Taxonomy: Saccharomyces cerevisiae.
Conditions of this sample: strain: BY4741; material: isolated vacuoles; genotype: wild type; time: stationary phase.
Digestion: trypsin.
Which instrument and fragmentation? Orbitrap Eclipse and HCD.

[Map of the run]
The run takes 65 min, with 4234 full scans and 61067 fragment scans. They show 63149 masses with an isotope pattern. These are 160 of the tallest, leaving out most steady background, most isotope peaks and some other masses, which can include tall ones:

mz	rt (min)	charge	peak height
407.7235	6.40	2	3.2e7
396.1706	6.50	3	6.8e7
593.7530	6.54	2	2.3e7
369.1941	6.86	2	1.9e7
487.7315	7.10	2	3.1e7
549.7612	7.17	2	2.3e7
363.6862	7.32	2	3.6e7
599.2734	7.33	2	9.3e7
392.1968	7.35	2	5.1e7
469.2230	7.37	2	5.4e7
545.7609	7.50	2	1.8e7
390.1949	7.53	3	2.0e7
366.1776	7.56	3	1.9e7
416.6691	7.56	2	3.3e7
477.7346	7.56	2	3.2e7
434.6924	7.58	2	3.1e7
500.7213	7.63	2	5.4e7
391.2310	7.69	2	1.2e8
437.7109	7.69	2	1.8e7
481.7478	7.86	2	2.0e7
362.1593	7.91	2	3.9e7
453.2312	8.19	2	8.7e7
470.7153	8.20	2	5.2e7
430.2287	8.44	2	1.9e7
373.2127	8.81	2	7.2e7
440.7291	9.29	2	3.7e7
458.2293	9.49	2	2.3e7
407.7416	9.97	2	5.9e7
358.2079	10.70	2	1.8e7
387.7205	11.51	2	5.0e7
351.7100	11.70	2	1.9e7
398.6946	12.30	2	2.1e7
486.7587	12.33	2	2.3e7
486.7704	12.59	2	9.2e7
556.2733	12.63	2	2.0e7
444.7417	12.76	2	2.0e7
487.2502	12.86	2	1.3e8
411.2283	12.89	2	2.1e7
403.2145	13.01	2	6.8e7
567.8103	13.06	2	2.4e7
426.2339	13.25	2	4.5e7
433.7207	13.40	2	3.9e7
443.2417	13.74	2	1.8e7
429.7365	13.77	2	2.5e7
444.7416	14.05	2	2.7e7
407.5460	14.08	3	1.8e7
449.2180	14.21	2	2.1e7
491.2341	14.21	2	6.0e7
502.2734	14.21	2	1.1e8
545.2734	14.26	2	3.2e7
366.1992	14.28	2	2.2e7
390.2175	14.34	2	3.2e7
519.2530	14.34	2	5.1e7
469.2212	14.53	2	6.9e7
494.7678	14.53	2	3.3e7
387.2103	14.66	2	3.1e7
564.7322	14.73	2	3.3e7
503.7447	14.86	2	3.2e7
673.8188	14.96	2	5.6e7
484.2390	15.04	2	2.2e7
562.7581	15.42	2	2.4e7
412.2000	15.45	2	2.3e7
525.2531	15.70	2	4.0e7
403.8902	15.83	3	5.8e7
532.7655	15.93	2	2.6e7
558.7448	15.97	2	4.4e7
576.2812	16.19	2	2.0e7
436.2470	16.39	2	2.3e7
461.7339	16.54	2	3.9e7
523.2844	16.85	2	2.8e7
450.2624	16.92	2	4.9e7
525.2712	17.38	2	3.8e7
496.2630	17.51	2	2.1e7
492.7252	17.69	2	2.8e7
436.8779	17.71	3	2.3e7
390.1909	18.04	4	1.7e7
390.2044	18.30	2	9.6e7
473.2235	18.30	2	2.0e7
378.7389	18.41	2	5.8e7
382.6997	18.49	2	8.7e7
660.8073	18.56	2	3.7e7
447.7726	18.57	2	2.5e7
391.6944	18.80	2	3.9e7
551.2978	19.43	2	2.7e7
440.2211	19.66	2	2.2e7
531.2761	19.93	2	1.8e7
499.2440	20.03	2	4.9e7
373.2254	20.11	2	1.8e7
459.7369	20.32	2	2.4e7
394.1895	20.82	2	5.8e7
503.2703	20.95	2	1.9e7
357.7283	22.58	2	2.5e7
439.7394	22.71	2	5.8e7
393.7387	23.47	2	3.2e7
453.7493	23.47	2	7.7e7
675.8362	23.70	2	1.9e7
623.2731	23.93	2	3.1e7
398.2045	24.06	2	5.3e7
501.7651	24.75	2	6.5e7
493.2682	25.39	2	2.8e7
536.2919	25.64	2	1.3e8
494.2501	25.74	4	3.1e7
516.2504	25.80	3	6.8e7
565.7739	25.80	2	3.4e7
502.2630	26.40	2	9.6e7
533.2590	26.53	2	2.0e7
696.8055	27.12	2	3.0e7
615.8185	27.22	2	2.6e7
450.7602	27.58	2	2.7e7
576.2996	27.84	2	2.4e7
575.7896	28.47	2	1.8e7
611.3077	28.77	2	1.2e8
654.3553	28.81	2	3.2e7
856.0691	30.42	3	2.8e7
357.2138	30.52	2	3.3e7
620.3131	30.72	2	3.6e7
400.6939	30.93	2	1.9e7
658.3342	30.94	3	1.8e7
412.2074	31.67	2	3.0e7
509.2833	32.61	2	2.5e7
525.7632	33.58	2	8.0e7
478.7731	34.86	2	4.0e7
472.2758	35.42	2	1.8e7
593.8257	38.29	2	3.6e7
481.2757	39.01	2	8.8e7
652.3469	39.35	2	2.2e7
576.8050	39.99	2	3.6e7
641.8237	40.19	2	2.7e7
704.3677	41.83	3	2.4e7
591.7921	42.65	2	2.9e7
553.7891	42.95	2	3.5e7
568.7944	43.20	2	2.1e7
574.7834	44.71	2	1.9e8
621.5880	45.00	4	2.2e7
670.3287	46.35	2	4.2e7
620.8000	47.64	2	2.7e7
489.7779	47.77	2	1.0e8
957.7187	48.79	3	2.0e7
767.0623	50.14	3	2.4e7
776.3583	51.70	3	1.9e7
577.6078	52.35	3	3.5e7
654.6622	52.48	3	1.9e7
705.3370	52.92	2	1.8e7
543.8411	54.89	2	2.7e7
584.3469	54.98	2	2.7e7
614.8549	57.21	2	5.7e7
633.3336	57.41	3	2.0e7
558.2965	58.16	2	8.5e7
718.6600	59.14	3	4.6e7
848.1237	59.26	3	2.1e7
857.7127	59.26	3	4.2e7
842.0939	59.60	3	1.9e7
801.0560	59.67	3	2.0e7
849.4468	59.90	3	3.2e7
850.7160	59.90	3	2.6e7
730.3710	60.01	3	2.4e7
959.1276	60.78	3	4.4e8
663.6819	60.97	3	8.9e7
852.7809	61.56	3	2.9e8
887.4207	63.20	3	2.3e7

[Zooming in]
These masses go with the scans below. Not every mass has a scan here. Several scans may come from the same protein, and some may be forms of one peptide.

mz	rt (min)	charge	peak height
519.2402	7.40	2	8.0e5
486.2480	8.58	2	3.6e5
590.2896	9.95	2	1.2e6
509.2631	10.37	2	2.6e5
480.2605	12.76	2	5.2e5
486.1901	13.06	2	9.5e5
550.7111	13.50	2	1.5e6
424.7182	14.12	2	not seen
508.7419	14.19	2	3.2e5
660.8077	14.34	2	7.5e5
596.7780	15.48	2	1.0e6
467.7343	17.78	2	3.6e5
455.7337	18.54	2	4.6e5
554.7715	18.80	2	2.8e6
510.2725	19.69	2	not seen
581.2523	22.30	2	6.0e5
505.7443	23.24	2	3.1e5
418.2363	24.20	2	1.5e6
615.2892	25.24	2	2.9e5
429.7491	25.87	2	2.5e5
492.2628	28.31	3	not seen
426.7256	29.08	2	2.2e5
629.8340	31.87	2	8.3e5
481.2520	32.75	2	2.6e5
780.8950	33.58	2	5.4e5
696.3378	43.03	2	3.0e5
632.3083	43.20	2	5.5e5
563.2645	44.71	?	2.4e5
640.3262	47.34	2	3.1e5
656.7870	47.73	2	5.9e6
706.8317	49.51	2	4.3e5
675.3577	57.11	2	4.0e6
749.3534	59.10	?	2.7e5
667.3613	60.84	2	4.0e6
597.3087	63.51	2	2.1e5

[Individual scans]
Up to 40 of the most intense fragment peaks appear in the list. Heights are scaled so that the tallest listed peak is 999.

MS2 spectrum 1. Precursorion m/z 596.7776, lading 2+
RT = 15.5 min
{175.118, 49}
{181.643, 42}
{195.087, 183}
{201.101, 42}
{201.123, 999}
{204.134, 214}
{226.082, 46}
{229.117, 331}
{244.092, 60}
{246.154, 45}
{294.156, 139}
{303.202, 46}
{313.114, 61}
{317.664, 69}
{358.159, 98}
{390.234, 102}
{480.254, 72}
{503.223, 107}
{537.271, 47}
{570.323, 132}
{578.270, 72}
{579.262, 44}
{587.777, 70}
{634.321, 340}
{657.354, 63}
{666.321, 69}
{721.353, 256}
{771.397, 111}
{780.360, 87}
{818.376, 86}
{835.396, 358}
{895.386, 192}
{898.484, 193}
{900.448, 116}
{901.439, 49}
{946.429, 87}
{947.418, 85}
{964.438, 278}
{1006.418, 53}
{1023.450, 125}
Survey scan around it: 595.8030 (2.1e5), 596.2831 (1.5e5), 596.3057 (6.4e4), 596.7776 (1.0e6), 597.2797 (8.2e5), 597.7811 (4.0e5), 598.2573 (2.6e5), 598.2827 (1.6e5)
Top hit: DLENSPM[Oxidation]SVGK (99%)
Fragment assignments: 201.123 -> a2, 204.134 -> y2, 226.082 -> EN-H2O internal, 229.117 -> b2, 244.092 -> EN internal, 303.202 -> y3, 317.664 -> y6^2+, 358.159 -> b3, 390.234 -> y4, 537.271 -> y5, 570.323 -> y6-CH4SO, 587.777 -> precursor-H2O^2+, 634.321 -> y6, 657.354 -> y7-CH4SO, 721.353 -> y7, 771.397 -> y8-CH4SO, 818.376 -> y8-NH3, 835.396 -> y8, 946.429 -> y9-H2O, 947.418 -> y9-NH3, 964.438 -> y9

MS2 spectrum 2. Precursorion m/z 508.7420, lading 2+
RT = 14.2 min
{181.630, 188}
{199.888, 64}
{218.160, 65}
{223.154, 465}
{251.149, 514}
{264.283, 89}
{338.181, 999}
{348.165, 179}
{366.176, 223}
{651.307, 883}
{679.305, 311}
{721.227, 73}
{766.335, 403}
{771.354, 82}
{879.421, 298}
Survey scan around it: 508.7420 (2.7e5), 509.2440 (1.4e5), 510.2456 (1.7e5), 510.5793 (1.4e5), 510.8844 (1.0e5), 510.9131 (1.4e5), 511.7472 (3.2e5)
Top hit: HLDPTDYR (99%)
Fragment assignments: 223.154 -> a2, 251.149 -> b2, 338.181 -> y2, 348.165 -> b3-H2O, 366.176 -> b3, 651.307 -> y5, 679.305 -> b6, 766.335 -> y6, 879.421 -> y7

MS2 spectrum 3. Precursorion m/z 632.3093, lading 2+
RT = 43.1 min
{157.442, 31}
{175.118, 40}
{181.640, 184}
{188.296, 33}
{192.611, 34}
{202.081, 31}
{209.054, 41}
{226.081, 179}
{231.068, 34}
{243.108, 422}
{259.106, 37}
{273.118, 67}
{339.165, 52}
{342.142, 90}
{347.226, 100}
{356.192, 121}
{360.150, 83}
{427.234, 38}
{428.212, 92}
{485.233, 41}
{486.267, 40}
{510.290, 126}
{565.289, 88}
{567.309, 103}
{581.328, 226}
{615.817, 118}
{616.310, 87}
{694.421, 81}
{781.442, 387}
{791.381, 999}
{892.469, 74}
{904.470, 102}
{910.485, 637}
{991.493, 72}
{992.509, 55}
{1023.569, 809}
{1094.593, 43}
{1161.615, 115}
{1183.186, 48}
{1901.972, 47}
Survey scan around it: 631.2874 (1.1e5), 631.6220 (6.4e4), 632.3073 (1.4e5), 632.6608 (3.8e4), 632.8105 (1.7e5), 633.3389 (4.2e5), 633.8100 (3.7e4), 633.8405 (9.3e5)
Top hit: TGNSLPEWGFR (99%)
Fragment assignments: 175.118 -> y1, 273.118 -> b3, 342.142 -> b4-H2O, 360.150 -> b4, 565.289 -> y4, 791.381 -> y6, 904.470 -> y7, 991.493 -> y8

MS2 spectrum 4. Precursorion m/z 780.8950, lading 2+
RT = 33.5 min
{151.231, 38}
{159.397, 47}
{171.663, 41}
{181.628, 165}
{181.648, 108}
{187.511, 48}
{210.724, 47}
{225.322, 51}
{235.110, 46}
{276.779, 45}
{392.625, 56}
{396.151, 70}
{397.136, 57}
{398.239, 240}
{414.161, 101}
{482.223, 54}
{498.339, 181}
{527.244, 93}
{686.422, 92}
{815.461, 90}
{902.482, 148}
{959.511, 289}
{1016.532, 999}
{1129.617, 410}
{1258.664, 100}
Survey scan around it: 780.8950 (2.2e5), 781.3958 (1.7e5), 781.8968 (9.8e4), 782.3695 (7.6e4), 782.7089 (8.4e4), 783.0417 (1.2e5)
Top hit: GGTSELGGSESTPLLR (99%)
Fragment assignments: 414.161 -> b5-H2O, 498.339 -> y4, 527.244 -> b6-H2O, 686.422 -> y6, 815.461 -> y7, 902.482 -> y8, 959.511 -> y9, 1016.532 -> y10, 1129.617 -> y11, 1258.664 -> y12

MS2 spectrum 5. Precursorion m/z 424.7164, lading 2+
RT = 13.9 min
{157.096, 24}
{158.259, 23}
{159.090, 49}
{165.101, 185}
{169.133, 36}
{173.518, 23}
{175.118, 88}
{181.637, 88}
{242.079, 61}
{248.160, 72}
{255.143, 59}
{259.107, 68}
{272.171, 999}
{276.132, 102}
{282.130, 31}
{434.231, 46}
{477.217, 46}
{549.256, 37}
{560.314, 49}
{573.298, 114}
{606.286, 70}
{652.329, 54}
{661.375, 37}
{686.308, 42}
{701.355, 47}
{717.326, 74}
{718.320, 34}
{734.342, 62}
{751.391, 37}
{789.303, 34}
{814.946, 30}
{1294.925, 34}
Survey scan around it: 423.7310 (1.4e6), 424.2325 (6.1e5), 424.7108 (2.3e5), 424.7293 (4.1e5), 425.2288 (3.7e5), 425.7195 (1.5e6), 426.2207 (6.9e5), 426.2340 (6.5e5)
Top hit: FQSVDPR (95%)
Fragment assignments: 175.118 -> y1, 255.143 -> y2-NH3, 259.107 -> b2-NH3, 272.171 -> y2, 276.132 -> b2, 573.298 -> y5, 701.355 -> y6

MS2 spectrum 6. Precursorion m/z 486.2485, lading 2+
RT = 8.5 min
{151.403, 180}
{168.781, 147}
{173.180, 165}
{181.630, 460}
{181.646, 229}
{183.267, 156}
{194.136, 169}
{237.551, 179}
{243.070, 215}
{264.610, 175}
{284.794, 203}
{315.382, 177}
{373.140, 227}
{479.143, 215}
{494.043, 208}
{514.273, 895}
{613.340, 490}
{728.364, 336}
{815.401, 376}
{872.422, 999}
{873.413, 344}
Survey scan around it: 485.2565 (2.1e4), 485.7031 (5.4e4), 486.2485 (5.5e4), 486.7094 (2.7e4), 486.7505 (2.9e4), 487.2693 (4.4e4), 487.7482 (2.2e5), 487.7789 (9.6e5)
Top hit: VGSDVGQGPR (99%)
Fragment assignments: 514.273 -> y5, 613.340 -> y6, 728.364 -> y7, 815.401 -> y8, 872.422 -> y9

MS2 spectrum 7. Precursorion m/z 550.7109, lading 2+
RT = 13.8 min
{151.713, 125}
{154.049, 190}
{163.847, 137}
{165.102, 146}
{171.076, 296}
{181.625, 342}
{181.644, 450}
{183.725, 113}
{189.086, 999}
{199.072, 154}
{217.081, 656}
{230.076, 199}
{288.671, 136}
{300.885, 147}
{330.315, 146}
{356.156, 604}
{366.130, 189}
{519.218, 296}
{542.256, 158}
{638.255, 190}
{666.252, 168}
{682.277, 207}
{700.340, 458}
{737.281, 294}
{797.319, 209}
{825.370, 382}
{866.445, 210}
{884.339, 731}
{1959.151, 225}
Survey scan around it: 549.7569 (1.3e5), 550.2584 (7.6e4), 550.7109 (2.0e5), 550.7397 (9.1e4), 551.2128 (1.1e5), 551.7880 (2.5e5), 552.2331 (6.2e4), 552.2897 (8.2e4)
Top hit: SESDYYHAE (99%)
Fragment assignments: 189.086 -> a2, 199.072 -> b2-H2O, 217.081 -> b2, 356.156 -> y3, 366.130 -> SDY internal, 519.218 -> y4, 682.277 -> y5, 884.339 -> y7

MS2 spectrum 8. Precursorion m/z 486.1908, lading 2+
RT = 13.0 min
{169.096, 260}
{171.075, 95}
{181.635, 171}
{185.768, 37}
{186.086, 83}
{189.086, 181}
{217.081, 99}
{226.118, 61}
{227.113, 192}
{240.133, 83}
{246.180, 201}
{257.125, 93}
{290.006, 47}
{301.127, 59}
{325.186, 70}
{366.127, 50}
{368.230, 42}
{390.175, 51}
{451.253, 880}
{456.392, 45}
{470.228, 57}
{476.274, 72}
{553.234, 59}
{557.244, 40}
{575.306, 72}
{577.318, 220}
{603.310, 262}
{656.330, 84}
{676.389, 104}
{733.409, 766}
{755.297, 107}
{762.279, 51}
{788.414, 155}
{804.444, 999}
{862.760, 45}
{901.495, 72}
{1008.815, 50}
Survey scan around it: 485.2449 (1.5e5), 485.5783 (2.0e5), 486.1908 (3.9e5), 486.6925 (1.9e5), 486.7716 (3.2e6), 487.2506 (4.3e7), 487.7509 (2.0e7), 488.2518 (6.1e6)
Against scan 7, this peptide measures about 129.04 Da lighter. Recurring here: that scan's b2. Shifted by that mass: scan 7's y3 to 227.113 (y2 here), y4 to 390.175 (y3 here), y5 to 553.234 (y4 here), y7 to 755.297 (y6 here).
Top hit: SESDYYHA (80%) or none of these (20%)
Fragment assignments: 189.086 -> a2, 217.081 -> b2, 227.113 -> y2, 390.175 -> y3, 553.234 -> y4, 755.297 -> y6

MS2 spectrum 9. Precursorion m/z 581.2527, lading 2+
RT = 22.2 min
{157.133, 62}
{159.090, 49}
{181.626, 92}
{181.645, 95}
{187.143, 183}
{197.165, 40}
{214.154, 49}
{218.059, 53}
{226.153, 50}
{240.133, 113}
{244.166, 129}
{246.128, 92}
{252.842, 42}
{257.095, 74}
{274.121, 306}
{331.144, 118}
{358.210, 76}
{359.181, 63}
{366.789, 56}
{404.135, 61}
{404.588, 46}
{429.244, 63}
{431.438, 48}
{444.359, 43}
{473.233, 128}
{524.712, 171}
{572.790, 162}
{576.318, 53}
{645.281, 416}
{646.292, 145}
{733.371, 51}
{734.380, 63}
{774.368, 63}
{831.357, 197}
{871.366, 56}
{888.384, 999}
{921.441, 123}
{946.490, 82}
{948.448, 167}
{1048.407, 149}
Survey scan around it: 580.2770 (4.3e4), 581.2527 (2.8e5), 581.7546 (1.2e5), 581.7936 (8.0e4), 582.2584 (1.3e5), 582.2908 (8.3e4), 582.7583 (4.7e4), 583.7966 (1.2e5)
Top hit: LC[Carbamidomethyl]GWGDDNPK (99%)
Fragment assignments: 159.090 -> Imm-W, 218.059 -> C[Carbamidomethyl]G internal, 226.153 -> y2-H2O, 244.166 -> y2, 246.128 -> a2, 274.121 -> b2, 331.144 -> b3, 358.210 -> y3, 404.135 -> C[Carbamidomethyl]GW internal, 473.233 -> y4, 524.712 -> y9^2+, 645.281 -> y6, 831.357 -> y7, 871.366 -> y8-NH3, 888.384 -> y8, 1048.407 -> y9

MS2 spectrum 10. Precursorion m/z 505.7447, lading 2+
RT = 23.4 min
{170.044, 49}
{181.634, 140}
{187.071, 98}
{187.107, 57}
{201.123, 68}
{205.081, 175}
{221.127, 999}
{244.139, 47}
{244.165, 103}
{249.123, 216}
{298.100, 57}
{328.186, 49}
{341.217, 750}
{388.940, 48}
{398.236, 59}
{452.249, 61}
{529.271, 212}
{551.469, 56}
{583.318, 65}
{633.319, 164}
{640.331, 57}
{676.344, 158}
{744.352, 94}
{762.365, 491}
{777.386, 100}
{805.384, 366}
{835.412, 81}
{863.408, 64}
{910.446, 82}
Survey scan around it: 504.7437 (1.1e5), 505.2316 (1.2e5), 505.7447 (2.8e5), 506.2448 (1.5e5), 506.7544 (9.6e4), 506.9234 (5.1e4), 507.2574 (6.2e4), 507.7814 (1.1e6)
Top hit: TFEYEPPK (99%)
Fragment assignments: 221.127 -> a2, 244.165 -> y2, 249.123 -> b2, 341.217 -> y3, 452.249 -> y4-H2O, 633.319 -> y5, 744.352 -> y6-H2O, 762.365 -> y6

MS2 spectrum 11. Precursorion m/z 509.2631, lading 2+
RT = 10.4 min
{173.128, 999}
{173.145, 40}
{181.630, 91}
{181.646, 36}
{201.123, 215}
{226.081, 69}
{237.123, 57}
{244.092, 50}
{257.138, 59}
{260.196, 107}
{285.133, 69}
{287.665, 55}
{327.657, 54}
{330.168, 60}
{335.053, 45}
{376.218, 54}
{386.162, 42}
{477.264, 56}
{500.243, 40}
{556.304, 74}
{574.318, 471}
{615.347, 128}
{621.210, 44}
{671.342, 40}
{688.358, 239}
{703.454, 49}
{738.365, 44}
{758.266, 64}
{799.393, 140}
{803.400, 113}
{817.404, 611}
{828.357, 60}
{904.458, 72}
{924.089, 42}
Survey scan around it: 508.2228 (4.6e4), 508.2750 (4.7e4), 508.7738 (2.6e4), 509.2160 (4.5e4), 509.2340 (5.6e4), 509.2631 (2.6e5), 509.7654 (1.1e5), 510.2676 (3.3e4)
Top hit: SIENPTQTK (99%)
Fragment assignments: 173.128 -> a2, 201.123 -> b2, 226.081 -> EN-H2O internal, 244.092 -> EN internal, 287.665 -> y5^2+, 330.168 -> b3, 376.218 -> y3, 477.264 -> y4, 556.304 -> y5-H2O, 574.318 -> y5, 671.342 -> y6-NH3, 688.358 -> y6, 799.393 -> y7-H2O, 817.404 -> y7

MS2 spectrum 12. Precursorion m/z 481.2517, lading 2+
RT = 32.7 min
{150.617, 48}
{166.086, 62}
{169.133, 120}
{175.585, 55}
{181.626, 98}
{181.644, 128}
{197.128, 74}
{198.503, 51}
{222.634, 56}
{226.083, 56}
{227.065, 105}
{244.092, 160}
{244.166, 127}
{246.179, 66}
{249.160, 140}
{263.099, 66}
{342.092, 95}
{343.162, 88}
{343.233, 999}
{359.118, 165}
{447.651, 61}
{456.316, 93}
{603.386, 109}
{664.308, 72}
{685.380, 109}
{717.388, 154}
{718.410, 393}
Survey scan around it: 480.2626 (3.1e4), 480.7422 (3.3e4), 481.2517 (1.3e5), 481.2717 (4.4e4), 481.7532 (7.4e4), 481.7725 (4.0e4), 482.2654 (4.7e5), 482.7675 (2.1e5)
Top hit: DQDFIPVK (99%)
Fragment assignments: 169.133 -> PV-CO internal, 197.128 -> PV internal, 226.083 -> b2-H2O, 227.065 -> b2-NH3, 244.092 -> b2, 246.179 -> y2, 263.099 -> DF internal, 342.092 -> b3-NH3, 343.233 -> y3, 359.118 -> b3, 456.316 -> y4, 603.386 -> y5, 718.410 -> y6

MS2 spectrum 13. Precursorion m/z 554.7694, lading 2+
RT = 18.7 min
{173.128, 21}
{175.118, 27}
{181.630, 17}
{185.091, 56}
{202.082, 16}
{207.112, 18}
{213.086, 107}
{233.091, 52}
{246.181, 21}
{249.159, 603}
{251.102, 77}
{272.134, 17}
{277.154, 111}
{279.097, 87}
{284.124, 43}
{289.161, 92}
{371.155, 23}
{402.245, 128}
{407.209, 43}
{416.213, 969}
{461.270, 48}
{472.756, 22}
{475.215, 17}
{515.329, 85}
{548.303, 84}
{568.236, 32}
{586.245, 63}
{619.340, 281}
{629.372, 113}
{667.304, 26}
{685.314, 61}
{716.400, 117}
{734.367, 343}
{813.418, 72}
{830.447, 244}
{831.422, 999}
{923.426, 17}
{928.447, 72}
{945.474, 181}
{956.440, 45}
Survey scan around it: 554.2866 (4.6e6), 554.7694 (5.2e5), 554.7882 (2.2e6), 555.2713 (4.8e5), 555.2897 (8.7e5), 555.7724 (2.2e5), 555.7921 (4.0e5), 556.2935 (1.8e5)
Top hit: YDNSNLINR (99%)
Fragment assignments: 175.118 -> y1, 251.102 -> a2, 272.134 -> y2-NH3, 279.097 -> b2, 289.161 -> y2, 402.245 -> y3, 407.209 -> y7-NH3^2+, 515.329 -> y4, 629.372 -> y5, 716.400 -> y6, 813.418 -> y7-NH3, 830.447 -> y7, 928.447 -> y8-NH3, 945.474 -> y8

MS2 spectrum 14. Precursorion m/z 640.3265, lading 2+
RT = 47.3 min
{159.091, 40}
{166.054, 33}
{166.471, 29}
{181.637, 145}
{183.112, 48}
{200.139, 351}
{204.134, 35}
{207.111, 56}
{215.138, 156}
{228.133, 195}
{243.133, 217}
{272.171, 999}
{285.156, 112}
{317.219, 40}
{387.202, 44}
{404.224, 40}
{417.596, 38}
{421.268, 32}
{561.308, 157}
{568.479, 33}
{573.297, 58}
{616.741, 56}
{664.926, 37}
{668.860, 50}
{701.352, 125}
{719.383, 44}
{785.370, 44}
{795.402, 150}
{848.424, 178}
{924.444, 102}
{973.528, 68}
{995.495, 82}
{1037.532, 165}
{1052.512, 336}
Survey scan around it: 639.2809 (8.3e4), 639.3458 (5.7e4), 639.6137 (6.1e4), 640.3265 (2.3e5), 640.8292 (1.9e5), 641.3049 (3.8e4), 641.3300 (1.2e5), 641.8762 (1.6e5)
Relative to scan 5, the neutral mass is about 431.22 Da heavier. Shared peaks include that scan's y2, y5 and y6.
Top hit: NLGFFQSVDPR (99%)
Fragment assignments: 200.139 -> a2, 228.133 -> b2, 272.171 -> y2, 285.156 -> b3, 387.202 -> y3, 573.297 -> y5, 701.352 -> y6, 848.424 -> y7, 995.495 -> y8, 1052.512 -> y9

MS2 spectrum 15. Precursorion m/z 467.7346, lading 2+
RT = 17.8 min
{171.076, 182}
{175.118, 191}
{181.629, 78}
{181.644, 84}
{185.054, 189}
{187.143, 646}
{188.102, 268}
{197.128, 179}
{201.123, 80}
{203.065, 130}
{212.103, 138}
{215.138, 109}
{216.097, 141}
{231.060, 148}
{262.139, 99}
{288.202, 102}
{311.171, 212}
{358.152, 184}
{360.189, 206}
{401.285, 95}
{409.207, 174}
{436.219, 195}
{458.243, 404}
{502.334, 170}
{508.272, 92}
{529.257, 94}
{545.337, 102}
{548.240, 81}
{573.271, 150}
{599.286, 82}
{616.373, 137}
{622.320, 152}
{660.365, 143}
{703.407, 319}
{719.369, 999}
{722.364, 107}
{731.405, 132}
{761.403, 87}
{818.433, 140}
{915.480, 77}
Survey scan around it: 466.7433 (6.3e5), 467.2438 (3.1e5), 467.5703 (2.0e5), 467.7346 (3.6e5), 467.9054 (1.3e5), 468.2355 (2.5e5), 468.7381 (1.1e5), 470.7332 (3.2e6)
Top hit: NTPNVFDK (98%)
Fragment assignments: 188.102 -> a2, 216.097 -> b2, 262.139 -> y2, 311.171 -> PNV internal, 360.189 -> y6^2+, 409.207 -> y3, 508.272 -> y4, 622.320 -> y5, 719.369 -> y6

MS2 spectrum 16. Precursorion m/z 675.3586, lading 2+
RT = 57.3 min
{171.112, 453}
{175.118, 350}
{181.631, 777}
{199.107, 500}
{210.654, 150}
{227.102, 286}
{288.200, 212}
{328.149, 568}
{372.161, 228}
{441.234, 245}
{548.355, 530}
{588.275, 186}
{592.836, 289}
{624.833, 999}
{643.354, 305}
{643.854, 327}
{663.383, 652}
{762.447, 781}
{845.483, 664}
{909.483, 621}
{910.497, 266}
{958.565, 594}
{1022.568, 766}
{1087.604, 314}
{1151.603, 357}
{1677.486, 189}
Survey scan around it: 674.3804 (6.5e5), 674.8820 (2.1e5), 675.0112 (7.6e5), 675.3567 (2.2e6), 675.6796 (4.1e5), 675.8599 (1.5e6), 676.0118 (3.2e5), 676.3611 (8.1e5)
Top hit: TPELM[Oxidation]VDFIIR (99%)
Fragment assignments: 171.112 -> a2, 175.118 -> y1, 199.107 -> b2, 227.102 -> PE internal, 288.200 -> y2, 328.149 -> b3, 441.234 -> b4, 548.355 -> y4, 592.836 -> y10-CH4SO^2+, 624.833 -> y10^2+, 643.354 -> precursor-CH4SO^2+, 643.854 -> precursor-CH4SO^2+ isotope, 663.383 -> y5, 762.447 -> y6, 845.483 -> y7-CH4SO, 909.483 -> y7, 958.565 -> y8-CH4SO, 1022.568 -> y8, 1087.604 -> y9-CH4SO, 1151.603 -> y9

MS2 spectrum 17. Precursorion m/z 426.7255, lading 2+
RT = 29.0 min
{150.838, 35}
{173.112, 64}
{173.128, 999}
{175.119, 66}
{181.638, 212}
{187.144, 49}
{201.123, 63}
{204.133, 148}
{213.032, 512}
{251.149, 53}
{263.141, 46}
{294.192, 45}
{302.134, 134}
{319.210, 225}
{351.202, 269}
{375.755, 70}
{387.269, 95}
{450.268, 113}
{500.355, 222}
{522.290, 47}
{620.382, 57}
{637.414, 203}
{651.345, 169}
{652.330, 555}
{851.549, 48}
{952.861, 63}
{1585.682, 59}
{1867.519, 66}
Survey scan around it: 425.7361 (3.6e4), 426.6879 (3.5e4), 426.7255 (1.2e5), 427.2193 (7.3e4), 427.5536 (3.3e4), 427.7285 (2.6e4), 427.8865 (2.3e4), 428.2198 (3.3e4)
Top hit: SISDVFGK (98%)
Fragment assignments: 173.128 -> a2, 201.123 -> b2, 204.133 -> y2, 302.134 -> SDV internal, 351.202 -> y3, 450.268 -> y4, 652.330 -> y6

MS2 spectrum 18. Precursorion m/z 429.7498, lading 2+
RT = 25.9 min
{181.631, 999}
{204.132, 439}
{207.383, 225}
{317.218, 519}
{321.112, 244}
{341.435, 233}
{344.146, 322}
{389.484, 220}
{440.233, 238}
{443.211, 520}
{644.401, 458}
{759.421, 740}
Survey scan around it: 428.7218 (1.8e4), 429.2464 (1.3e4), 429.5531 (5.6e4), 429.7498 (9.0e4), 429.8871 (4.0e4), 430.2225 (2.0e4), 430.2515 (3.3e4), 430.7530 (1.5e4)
Top hit: VDDLVLGK (99%)
Fragment assignments: 204.132 -> y2, 317.218 -> y3, 344.146 -> DDL internal, 443.211 -> b4, 644.401 -> y6, 759.421 -> y7

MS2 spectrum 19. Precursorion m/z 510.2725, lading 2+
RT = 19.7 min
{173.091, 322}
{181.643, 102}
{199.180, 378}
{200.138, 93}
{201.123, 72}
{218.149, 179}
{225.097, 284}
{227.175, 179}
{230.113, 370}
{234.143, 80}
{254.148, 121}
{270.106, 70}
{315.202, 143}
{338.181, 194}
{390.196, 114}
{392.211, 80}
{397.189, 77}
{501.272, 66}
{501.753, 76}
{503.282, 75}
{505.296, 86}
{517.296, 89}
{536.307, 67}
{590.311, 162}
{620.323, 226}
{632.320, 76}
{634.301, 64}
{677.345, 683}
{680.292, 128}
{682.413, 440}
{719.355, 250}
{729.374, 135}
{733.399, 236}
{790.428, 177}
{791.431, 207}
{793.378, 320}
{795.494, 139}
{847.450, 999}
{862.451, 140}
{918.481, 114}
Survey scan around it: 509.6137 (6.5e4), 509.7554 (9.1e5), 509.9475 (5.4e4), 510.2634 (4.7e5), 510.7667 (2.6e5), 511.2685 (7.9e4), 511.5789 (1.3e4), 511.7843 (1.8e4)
Top hit: TAGLSSLGDAK (99%)
Fragment assignments: 173.091 -> b2, 200.138 -> y2-H2O, 201.123 -> y2-NH3, 218.149 -> y2, 230.113 -> b3, 390.196 -> y4, 501.753 -> precursor-NH3^2+, 503.282 -> y5, 590.311 -> y6, 677.345 -> y7, 790.428 -> y8, 847.450 -> y9, 918.481 -> y10

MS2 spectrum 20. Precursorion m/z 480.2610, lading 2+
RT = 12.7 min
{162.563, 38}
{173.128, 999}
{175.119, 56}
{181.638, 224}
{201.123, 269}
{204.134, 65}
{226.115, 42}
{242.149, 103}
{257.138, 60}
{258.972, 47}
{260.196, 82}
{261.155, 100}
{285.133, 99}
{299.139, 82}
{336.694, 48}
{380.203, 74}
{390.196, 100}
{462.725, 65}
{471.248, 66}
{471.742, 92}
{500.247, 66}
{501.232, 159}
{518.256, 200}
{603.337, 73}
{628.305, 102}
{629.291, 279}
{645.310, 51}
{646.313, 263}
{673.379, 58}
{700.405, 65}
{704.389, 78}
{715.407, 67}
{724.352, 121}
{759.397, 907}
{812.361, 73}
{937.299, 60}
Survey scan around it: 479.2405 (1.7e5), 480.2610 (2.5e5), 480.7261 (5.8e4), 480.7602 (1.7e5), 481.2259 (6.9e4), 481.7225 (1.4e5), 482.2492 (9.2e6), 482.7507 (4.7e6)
Top hit: SILQQEGGK (99%)
Fragment assignments: 173.128 -> a2, 201.123 -> b2, 204.134 -> y2, 242.149 -> LQ internal, 261.155 -> y3, 380.203 -> y7^2+, 390.196 -> y4, 471.742 -> precursor-NH3^2+, 500.247 -> y5-H2O, 501.232 -> y5-NH3, 518.256 -> y5, 628.305 -> y6-H2O, 629.291 -> y6-NH3, 646.313 -> y6, 759.397 -> y7

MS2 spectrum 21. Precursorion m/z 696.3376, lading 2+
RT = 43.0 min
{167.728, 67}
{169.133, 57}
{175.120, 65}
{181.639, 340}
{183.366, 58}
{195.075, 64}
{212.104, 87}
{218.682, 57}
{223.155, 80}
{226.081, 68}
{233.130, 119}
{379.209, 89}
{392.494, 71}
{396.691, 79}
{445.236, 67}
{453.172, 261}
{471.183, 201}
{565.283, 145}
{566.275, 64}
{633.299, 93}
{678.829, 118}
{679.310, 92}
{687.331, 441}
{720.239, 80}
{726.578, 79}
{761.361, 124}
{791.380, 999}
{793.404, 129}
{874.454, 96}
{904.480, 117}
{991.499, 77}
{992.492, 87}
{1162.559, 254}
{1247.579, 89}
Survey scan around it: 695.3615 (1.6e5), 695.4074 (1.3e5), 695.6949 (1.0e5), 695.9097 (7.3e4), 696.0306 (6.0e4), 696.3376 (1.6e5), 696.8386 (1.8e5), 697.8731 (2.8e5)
Compared with scan 3, the neutral mass is about 128.06 Da heavier. Shared peaks include that scan's y1, y4, y6, y7 and y8.
Top hit: QTGNSLPEWGFR (99%)
Fragment assignments: 175.120 -> y1, 212.104 -> b2-H2O, 379.209 -> y3, 471.183 -> b5-NH3, 565.283 -> y4, 687.331 -> precursor-H2O^2+, 791.380 -> y6, 904.480 -> y7, 991.499 -> y8, 1162.559 -> y10

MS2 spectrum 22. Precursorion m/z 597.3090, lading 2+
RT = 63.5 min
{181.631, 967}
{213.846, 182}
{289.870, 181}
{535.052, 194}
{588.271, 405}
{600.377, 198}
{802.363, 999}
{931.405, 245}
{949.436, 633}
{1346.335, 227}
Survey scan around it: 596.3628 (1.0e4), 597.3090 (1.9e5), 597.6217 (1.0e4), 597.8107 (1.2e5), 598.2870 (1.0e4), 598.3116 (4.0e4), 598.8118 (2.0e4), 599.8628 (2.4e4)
Top hit: TPELM[Oxidation]VDFII (60%) or none of these (40%)
Fragment assignments: 588.271 -> b5, 802.363 -> b7, 931.405 -> b8-H2O, 949.436 -> b8

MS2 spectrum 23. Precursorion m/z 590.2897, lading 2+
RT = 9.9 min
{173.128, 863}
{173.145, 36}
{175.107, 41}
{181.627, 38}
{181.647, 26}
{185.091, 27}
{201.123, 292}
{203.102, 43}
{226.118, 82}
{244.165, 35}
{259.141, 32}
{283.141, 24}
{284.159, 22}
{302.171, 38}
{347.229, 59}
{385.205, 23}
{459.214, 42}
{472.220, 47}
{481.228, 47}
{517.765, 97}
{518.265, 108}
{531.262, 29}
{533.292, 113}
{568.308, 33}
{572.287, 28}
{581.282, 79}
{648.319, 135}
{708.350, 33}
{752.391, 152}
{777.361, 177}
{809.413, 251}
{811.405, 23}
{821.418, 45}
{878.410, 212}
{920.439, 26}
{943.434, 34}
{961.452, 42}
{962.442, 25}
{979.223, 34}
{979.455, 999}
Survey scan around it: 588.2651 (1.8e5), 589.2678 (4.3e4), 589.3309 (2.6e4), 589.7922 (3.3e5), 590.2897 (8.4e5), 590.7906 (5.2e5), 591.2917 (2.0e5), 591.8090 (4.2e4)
Top hit: TVTTEDGETVK (99%)
Fragment assignments: 173.128 -> a2, 175.107 -> TT-CO internal, 185.091 -> TT-H2O internal, 201.123 -> b2, 203.102 -> TT internal, 284.159 -> b3-H2O, 302.171 -> b3, 347.229 -> y3, 385.205 -> b4-H2O, 481.228 -> y9-H2O^2+, 533.292 -> y5, 581.282 -> precursor-H2O^2+, 648.319 -> y6, 777.361 -> y7, 878.410 -> y8, 961.452 -> y9-H2O, 979.455 -> y9

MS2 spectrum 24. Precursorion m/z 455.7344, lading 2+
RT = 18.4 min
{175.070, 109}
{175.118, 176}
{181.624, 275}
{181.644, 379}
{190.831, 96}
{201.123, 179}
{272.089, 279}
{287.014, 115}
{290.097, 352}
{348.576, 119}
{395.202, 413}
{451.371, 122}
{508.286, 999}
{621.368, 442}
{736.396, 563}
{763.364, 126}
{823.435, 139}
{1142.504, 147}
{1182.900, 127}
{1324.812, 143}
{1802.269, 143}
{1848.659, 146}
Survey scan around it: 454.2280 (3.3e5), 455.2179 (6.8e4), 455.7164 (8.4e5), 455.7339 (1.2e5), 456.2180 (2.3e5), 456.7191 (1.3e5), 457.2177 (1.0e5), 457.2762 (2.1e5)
Top hit: SSDIIYGR (99%)
Fragment assignments: 175.070 -> b2, 175.118 -> y1, 272.089 -> b3-H2O, 290.097 -> b3, 395.202 -> y3, 508.286 -> y4, 621.368 -> y5, 736.396 -> y6, 823.435 -> y7

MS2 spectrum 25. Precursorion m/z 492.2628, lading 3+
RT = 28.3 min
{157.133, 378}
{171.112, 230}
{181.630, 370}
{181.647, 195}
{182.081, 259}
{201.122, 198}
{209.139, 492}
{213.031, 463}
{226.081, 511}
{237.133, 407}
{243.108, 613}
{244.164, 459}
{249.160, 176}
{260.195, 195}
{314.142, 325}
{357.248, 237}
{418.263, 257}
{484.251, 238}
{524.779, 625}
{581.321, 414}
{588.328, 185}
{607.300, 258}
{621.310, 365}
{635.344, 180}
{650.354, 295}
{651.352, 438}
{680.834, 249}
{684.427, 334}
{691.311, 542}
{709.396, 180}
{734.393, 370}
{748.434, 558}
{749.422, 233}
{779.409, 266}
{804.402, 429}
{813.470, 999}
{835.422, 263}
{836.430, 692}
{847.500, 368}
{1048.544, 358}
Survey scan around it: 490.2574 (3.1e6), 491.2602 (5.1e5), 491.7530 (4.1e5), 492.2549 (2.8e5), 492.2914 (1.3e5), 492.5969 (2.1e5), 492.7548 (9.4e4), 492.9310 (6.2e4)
Top hit: NQALGGSLLHSHIQ (90%)
Fragment assignments: 226.081 -> b2-NH3, 243.108 -> b2, 314.142 -> b3, 484.251 -> b5, 524.779 -> y10^2+, 581.321 -> y11^2+, 621.310 -> y5, 734.393 -> y6, 1048.544 -> y10

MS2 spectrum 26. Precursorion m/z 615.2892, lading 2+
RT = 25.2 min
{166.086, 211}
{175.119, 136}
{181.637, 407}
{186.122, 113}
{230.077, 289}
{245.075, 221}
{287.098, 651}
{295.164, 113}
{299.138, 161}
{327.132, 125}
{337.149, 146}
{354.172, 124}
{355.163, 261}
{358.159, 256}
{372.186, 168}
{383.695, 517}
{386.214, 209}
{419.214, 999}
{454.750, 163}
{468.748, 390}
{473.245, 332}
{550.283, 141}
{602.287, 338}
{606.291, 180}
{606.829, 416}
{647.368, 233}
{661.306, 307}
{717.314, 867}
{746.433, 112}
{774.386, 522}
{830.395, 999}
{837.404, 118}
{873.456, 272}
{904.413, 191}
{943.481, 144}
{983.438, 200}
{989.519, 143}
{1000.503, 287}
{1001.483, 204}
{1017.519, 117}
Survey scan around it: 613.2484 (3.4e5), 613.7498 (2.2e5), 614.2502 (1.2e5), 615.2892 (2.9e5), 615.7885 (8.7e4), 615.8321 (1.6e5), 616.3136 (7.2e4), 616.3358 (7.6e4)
Top hit: DNGLLDESPNR (99%)
Fragment assignments: 175.119 -> y1, 230.077 -> b2, 287.098 -> b3, 358.159 -> LDE internal, 386.214 -> y3, 473.245 -> y4, 602.287 -> y5, 717.314 -> y6, 830.395 -> y7, 943.481 -> y8, 1000.503 -> y9

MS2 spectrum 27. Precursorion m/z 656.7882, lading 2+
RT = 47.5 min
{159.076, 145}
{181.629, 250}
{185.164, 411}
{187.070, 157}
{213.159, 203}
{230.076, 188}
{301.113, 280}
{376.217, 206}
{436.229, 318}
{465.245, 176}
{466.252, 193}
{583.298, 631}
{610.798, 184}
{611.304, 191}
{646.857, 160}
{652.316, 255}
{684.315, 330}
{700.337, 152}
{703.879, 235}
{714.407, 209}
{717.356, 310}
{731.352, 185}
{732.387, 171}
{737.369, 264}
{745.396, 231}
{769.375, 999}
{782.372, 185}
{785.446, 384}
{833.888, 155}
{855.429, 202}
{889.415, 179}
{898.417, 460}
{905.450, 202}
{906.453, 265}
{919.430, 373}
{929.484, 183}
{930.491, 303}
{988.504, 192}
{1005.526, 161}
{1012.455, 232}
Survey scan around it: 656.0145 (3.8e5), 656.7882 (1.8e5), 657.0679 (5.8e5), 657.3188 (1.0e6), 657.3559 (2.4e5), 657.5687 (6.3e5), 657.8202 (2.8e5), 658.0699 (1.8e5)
Top hit: DANNEWFFNR (99%)
Fragment assignments: 159.076 -> a2, 187.070 -> b2, 301.113 -> b3, 436.229 -> y3, 583.298 -> y4, 769.375 -> y5, 898.417 -> y6, 1012.455 -> y7

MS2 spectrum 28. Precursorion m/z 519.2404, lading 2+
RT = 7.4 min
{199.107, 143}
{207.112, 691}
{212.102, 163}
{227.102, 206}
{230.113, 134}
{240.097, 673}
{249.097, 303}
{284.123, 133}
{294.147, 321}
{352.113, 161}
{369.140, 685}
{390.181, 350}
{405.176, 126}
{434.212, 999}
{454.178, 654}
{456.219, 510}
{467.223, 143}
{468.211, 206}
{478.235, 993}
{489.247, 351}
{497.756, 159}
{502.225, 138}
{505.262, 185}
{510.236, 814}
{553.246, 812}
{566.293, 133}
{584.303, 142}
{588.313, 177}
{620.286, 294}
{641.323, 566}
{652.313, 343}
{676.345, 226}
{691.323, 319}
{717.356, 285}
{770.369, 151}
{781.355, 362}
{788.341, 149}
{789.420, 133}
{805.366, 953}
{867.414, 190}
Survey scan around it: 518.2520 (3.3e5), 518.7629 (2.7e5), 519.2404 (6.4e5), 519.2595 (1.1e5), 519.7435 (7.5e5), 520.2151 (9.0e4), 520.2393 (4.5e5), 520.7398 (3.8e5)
Top hit: QQEVVC[Carbamidomethyl]M[Oxidation]K (99%)
Fragment assignments: 240.097 -> b2-NH3, 294.147 -> y2, 369.140 -> b3-NH3, 390.181 -> y3-CH4SO, 454.178 -> y3, 467.223 -> b4-H2O, 468.211 -> b4-NH3, 489.247 -> y4-CH4SO, 510.236 -> precursor-H2O^2+, 553.246 -> y4, 566.293 -> b5-H2O, 584.303 -> b5, 588.313 -> y5-CH4SO, 652.313 -> y5, 717.356 -> y6-CH4SO, 781.355 -> y6
Apparently also in the isolation window: AYNADADTAK/2 at m/z 520.24, with 505.262 -> y5, 620.286 -> y6, 691.323 -> y7, 805.366 -> y8

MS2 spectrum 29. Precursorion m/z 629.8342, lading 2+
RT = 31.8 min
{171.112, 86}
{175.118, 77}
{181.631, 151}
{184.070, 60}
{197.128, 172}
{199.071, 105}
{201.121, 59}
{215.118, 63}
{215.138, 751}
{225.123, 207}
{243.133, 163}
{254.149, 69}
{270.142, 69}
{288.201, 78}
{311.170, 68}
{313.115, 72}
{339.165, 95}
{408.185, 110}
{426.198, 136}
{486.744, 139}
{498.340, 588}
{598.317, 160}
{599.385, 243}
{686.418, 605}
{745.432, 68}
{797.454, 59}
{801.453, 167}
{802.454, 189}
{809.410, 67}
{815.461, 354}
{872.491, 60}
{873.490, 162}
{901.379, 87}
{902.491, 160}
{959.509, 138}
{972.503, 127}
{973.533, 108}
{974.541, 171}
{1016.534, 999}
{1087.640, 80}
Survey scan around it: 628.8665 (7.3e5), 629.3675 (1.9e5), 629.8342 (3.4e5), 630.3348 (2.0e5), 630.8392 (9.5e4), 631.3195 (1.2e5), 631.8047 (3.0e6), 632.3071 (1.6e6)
Compared with scan 4, this peptide measures about 302.12 Da lighter. The peaks in common include scan 4's y4, y6, y7, y8, y9 and y10.
Top hit: ELGGSESTPLLR (99%)
Fragment assignments: 171.112 -> LG internal, 175.118 -> y1, 215.138 -> a2, 225.123 -> b2-H2O, 243.133 -> b2, 288.201 -> y2, 339.165 -> b4-H2O, 426.198 -> b5-H2O, 498.340 -> y4, 599.385 -> y5, 686.418 -> y6, 797.454 -> y7-H2O, 815.461 -> y7, 902.491 -> y8, 959.509 -> y9, 1016.534 -> y10

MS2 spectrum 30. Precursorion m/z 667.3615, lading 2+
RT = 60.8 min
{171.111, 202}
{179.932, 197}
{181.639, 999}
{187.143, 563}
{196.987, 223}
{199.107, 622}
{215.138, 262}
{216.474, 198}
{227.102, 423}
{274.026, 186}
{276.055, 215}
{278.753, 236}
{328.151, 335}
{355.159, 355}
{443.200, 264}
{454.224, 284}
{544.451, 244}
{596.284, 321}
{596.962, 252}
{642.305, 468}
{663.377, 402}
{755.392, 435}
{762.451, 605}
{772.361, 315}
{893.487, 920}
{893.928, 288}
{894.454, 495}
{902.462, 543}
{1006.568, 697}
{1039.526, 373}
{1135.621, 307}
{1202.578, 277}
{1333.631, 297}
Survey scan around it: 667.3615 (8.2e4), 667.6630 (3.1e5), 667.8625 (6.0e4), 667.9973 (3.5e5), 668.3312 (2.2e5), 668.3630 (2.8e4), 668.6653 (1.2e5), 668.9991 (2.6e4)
Against scan 16, the neutral mass is about 15.99 Da lighter. The peaks in common include that scan's b2, b3, y5 and y6. Shifted by that mass: scan 16's y7 to 893.487, y8 to 1006.568, y9 to 1135.621.
Top hit: TPELMVDFIIR (99%)
Fragment assignments: 171.111 -> a2, 199.107 -> b2, 328.151 -> b3, 663.377 -> y5, 762.451 -> y6, 893.487 -> y7, 1006.568 -> y8, 1135.621 -> y9

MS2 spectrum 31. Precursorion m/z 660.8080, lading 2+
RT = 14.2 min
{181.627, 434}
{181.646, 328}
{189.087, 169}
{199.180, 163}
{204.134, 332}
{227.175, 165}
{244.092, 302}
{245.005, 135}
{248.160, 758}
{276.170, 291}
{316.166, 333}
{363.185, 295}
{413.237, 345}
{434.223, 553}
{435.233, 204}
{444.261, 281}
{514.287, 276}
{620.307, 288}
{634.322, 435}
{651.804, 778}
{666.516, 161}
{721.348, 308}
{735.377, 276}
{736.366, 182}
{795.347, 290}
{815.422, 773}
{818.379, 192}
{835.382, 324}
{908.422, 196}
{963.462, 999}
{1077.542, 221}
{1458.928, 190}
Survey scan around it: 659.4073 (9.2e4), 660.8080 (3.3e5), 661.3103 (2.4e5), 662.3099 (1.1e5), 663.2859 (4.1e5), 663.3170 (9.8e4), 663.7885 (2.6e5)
Compared with scan 1, the neutral mass is about 128.06 Da heavier. Shared peaks include that scan's y2, y6, y7 and y8.
Top hit: QDLENSPM[Oxidation]SVGK (75%) or none of these (25%)
Fragment assignments: 204.134 -> y2, 244.092 -> b2, 634.322 -> y6, 651.804 -> precursor-H2O^2+, 721.348 -> y7, 818.379 -> y8-NH3, 835.382 -> y8, 1077.542 -> y10

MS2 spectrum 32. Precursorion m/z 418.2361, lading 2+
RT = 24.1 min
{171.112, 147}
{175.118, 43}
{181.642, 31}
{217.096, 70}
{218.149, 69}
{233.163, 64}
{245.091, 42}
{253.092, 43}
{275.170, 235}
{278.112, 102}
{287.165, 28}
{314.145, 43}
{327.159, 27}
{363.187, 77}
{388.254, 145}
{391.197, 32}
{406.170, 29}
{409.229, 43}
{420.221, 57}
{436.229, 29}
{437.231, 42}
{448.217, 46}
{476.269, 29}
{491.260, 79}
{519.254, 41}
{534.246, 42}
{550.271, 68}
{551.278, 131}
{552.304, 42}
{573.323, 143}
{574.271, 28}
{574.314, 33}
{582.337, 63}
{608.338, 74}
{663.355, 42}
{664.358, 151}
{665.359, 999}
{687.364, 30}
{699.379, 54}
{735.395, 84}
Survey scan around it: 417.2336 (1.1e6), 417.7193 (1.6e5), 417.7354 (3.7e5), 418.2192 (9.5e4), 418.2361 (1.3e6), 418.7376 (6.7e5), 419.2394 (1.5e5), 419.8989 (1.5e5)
Top hit: GLGGYLGAK (99%)
Fragment assignments: 171.112 -> b2, 218.149 -> y2, 275.170 -> y3, 278.112 -> GGY internal, 388.254 -> y4, 391.197 -> LGGY internal, 409.229 -> precursor-H2O^2+, 420.221 -> a5, 448.217 -> b5, 608.338 -> y6, 665.359 -> y7

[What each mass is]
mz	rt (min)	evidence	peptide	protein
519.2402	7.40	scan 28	QQEVVC[Carbamidomethyl]M[Oxidation]K	PMT2
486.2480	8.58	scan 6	VGSDVGQGPR	PMT2
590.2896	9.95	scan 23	TVTTEDGETVK	RGI1
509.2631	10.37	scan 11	SIENPTQTK	NUP2
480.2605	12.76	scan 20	SILQQEGGK	ERG10
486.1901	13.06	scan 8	SESDYYHA (uncertain)	CCC1, if the peptide is right
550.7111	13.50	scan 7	SESDYYHAE	CCC1
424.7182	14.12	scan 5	FQSVDPR	CCC1
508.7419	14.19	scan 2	HLDPTDYR	YFR018C
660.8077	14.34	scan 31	QDLENSPM[Oxidation]SVGK (uncertain)	CCC1, if the peptide is right
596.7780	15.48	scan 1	DLENSPM[Oxidation]SVGK	CCC1
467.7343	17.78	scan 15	NTPNVFDK	ASM4
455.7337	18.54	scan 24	SSDIIYGR	CCC1
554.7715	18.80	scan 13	YDNSNLINR	CCC1
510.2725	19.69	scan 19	TAGLSSLGDAK	CCC1
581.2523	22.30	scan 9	LC[Carbamidomethyl]GWGDDNPK	PMT2
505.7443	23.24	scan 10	TFEYEPPK	GTB1
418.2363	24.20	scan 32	GLGGYLGAK	CCC1
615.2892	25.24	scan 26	DNGLLDESPNR	NDC1
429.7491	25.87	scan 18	VDDLVLGK	NUP2
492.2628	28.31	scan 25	NQALGGSLLHSHIQ	PMT2
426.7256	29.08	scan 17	SISDVFGK	SSE2
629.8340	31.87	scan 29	ELGGSESTPLLR	CCC1
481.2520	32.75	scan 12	DQDFIPVK	SSE2
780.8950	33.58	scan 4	GGTSELGGSESTPLLR	CCC1
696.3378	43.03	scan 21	QTGNSLPEWGFR	PMT2
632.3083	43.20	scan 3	TGNSLPEWGFR	PMT2
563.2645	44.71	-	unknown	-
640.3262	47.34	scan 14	NLGFFQSVDPR	CCC1
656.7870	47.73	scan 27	DANNEWFFNR	PMT2
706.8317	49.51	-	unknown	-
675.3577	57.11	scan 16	TPELM[Oxidation]VDFIIR	CCC1
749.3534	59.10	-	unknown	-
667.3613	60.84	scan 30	TPELMVDFIIR	CCC1
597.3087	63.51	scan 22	TPELM[Oxidation]VDFII (uncertain)	CCC1, if the peptide is right

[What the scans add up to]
- Scans 1, 4, 5, 7, 13, 14, 16, 19, 24, 29, 30 and 32: 11 peptides of Protein CCC1 (CCC1, P47818). These scans cover residues 21-36, 52-59, 64-74, 89-99, 119-129, 147-164, 173-181 and 209-219 of its 322 residues. Scans 8, 22 and 31 may belong here too.
- Scans 3, 6, 9, 21, 25, 27 and 28: 7 peptides of Dolichyl-phosphate-mannose--protein mannosyltransferase 2 (PMT2, P31382). These scans cover residues 331-340, 353-366, 384-393, 494-513 and 592-601 of its 759 residues.
- Scans 11 and 18: 2 peptides of Nucleoporin NUP2 (NUP2, P32499). These scans cover residues 104-111 and 137-145 of its 720 residues.
- Scans 12 and 17: 2 peptides of Heat shock protein homolog SSE2 (SSE2, P32590). These scans cover residues 353-360 and 472-479 of its 693 residues.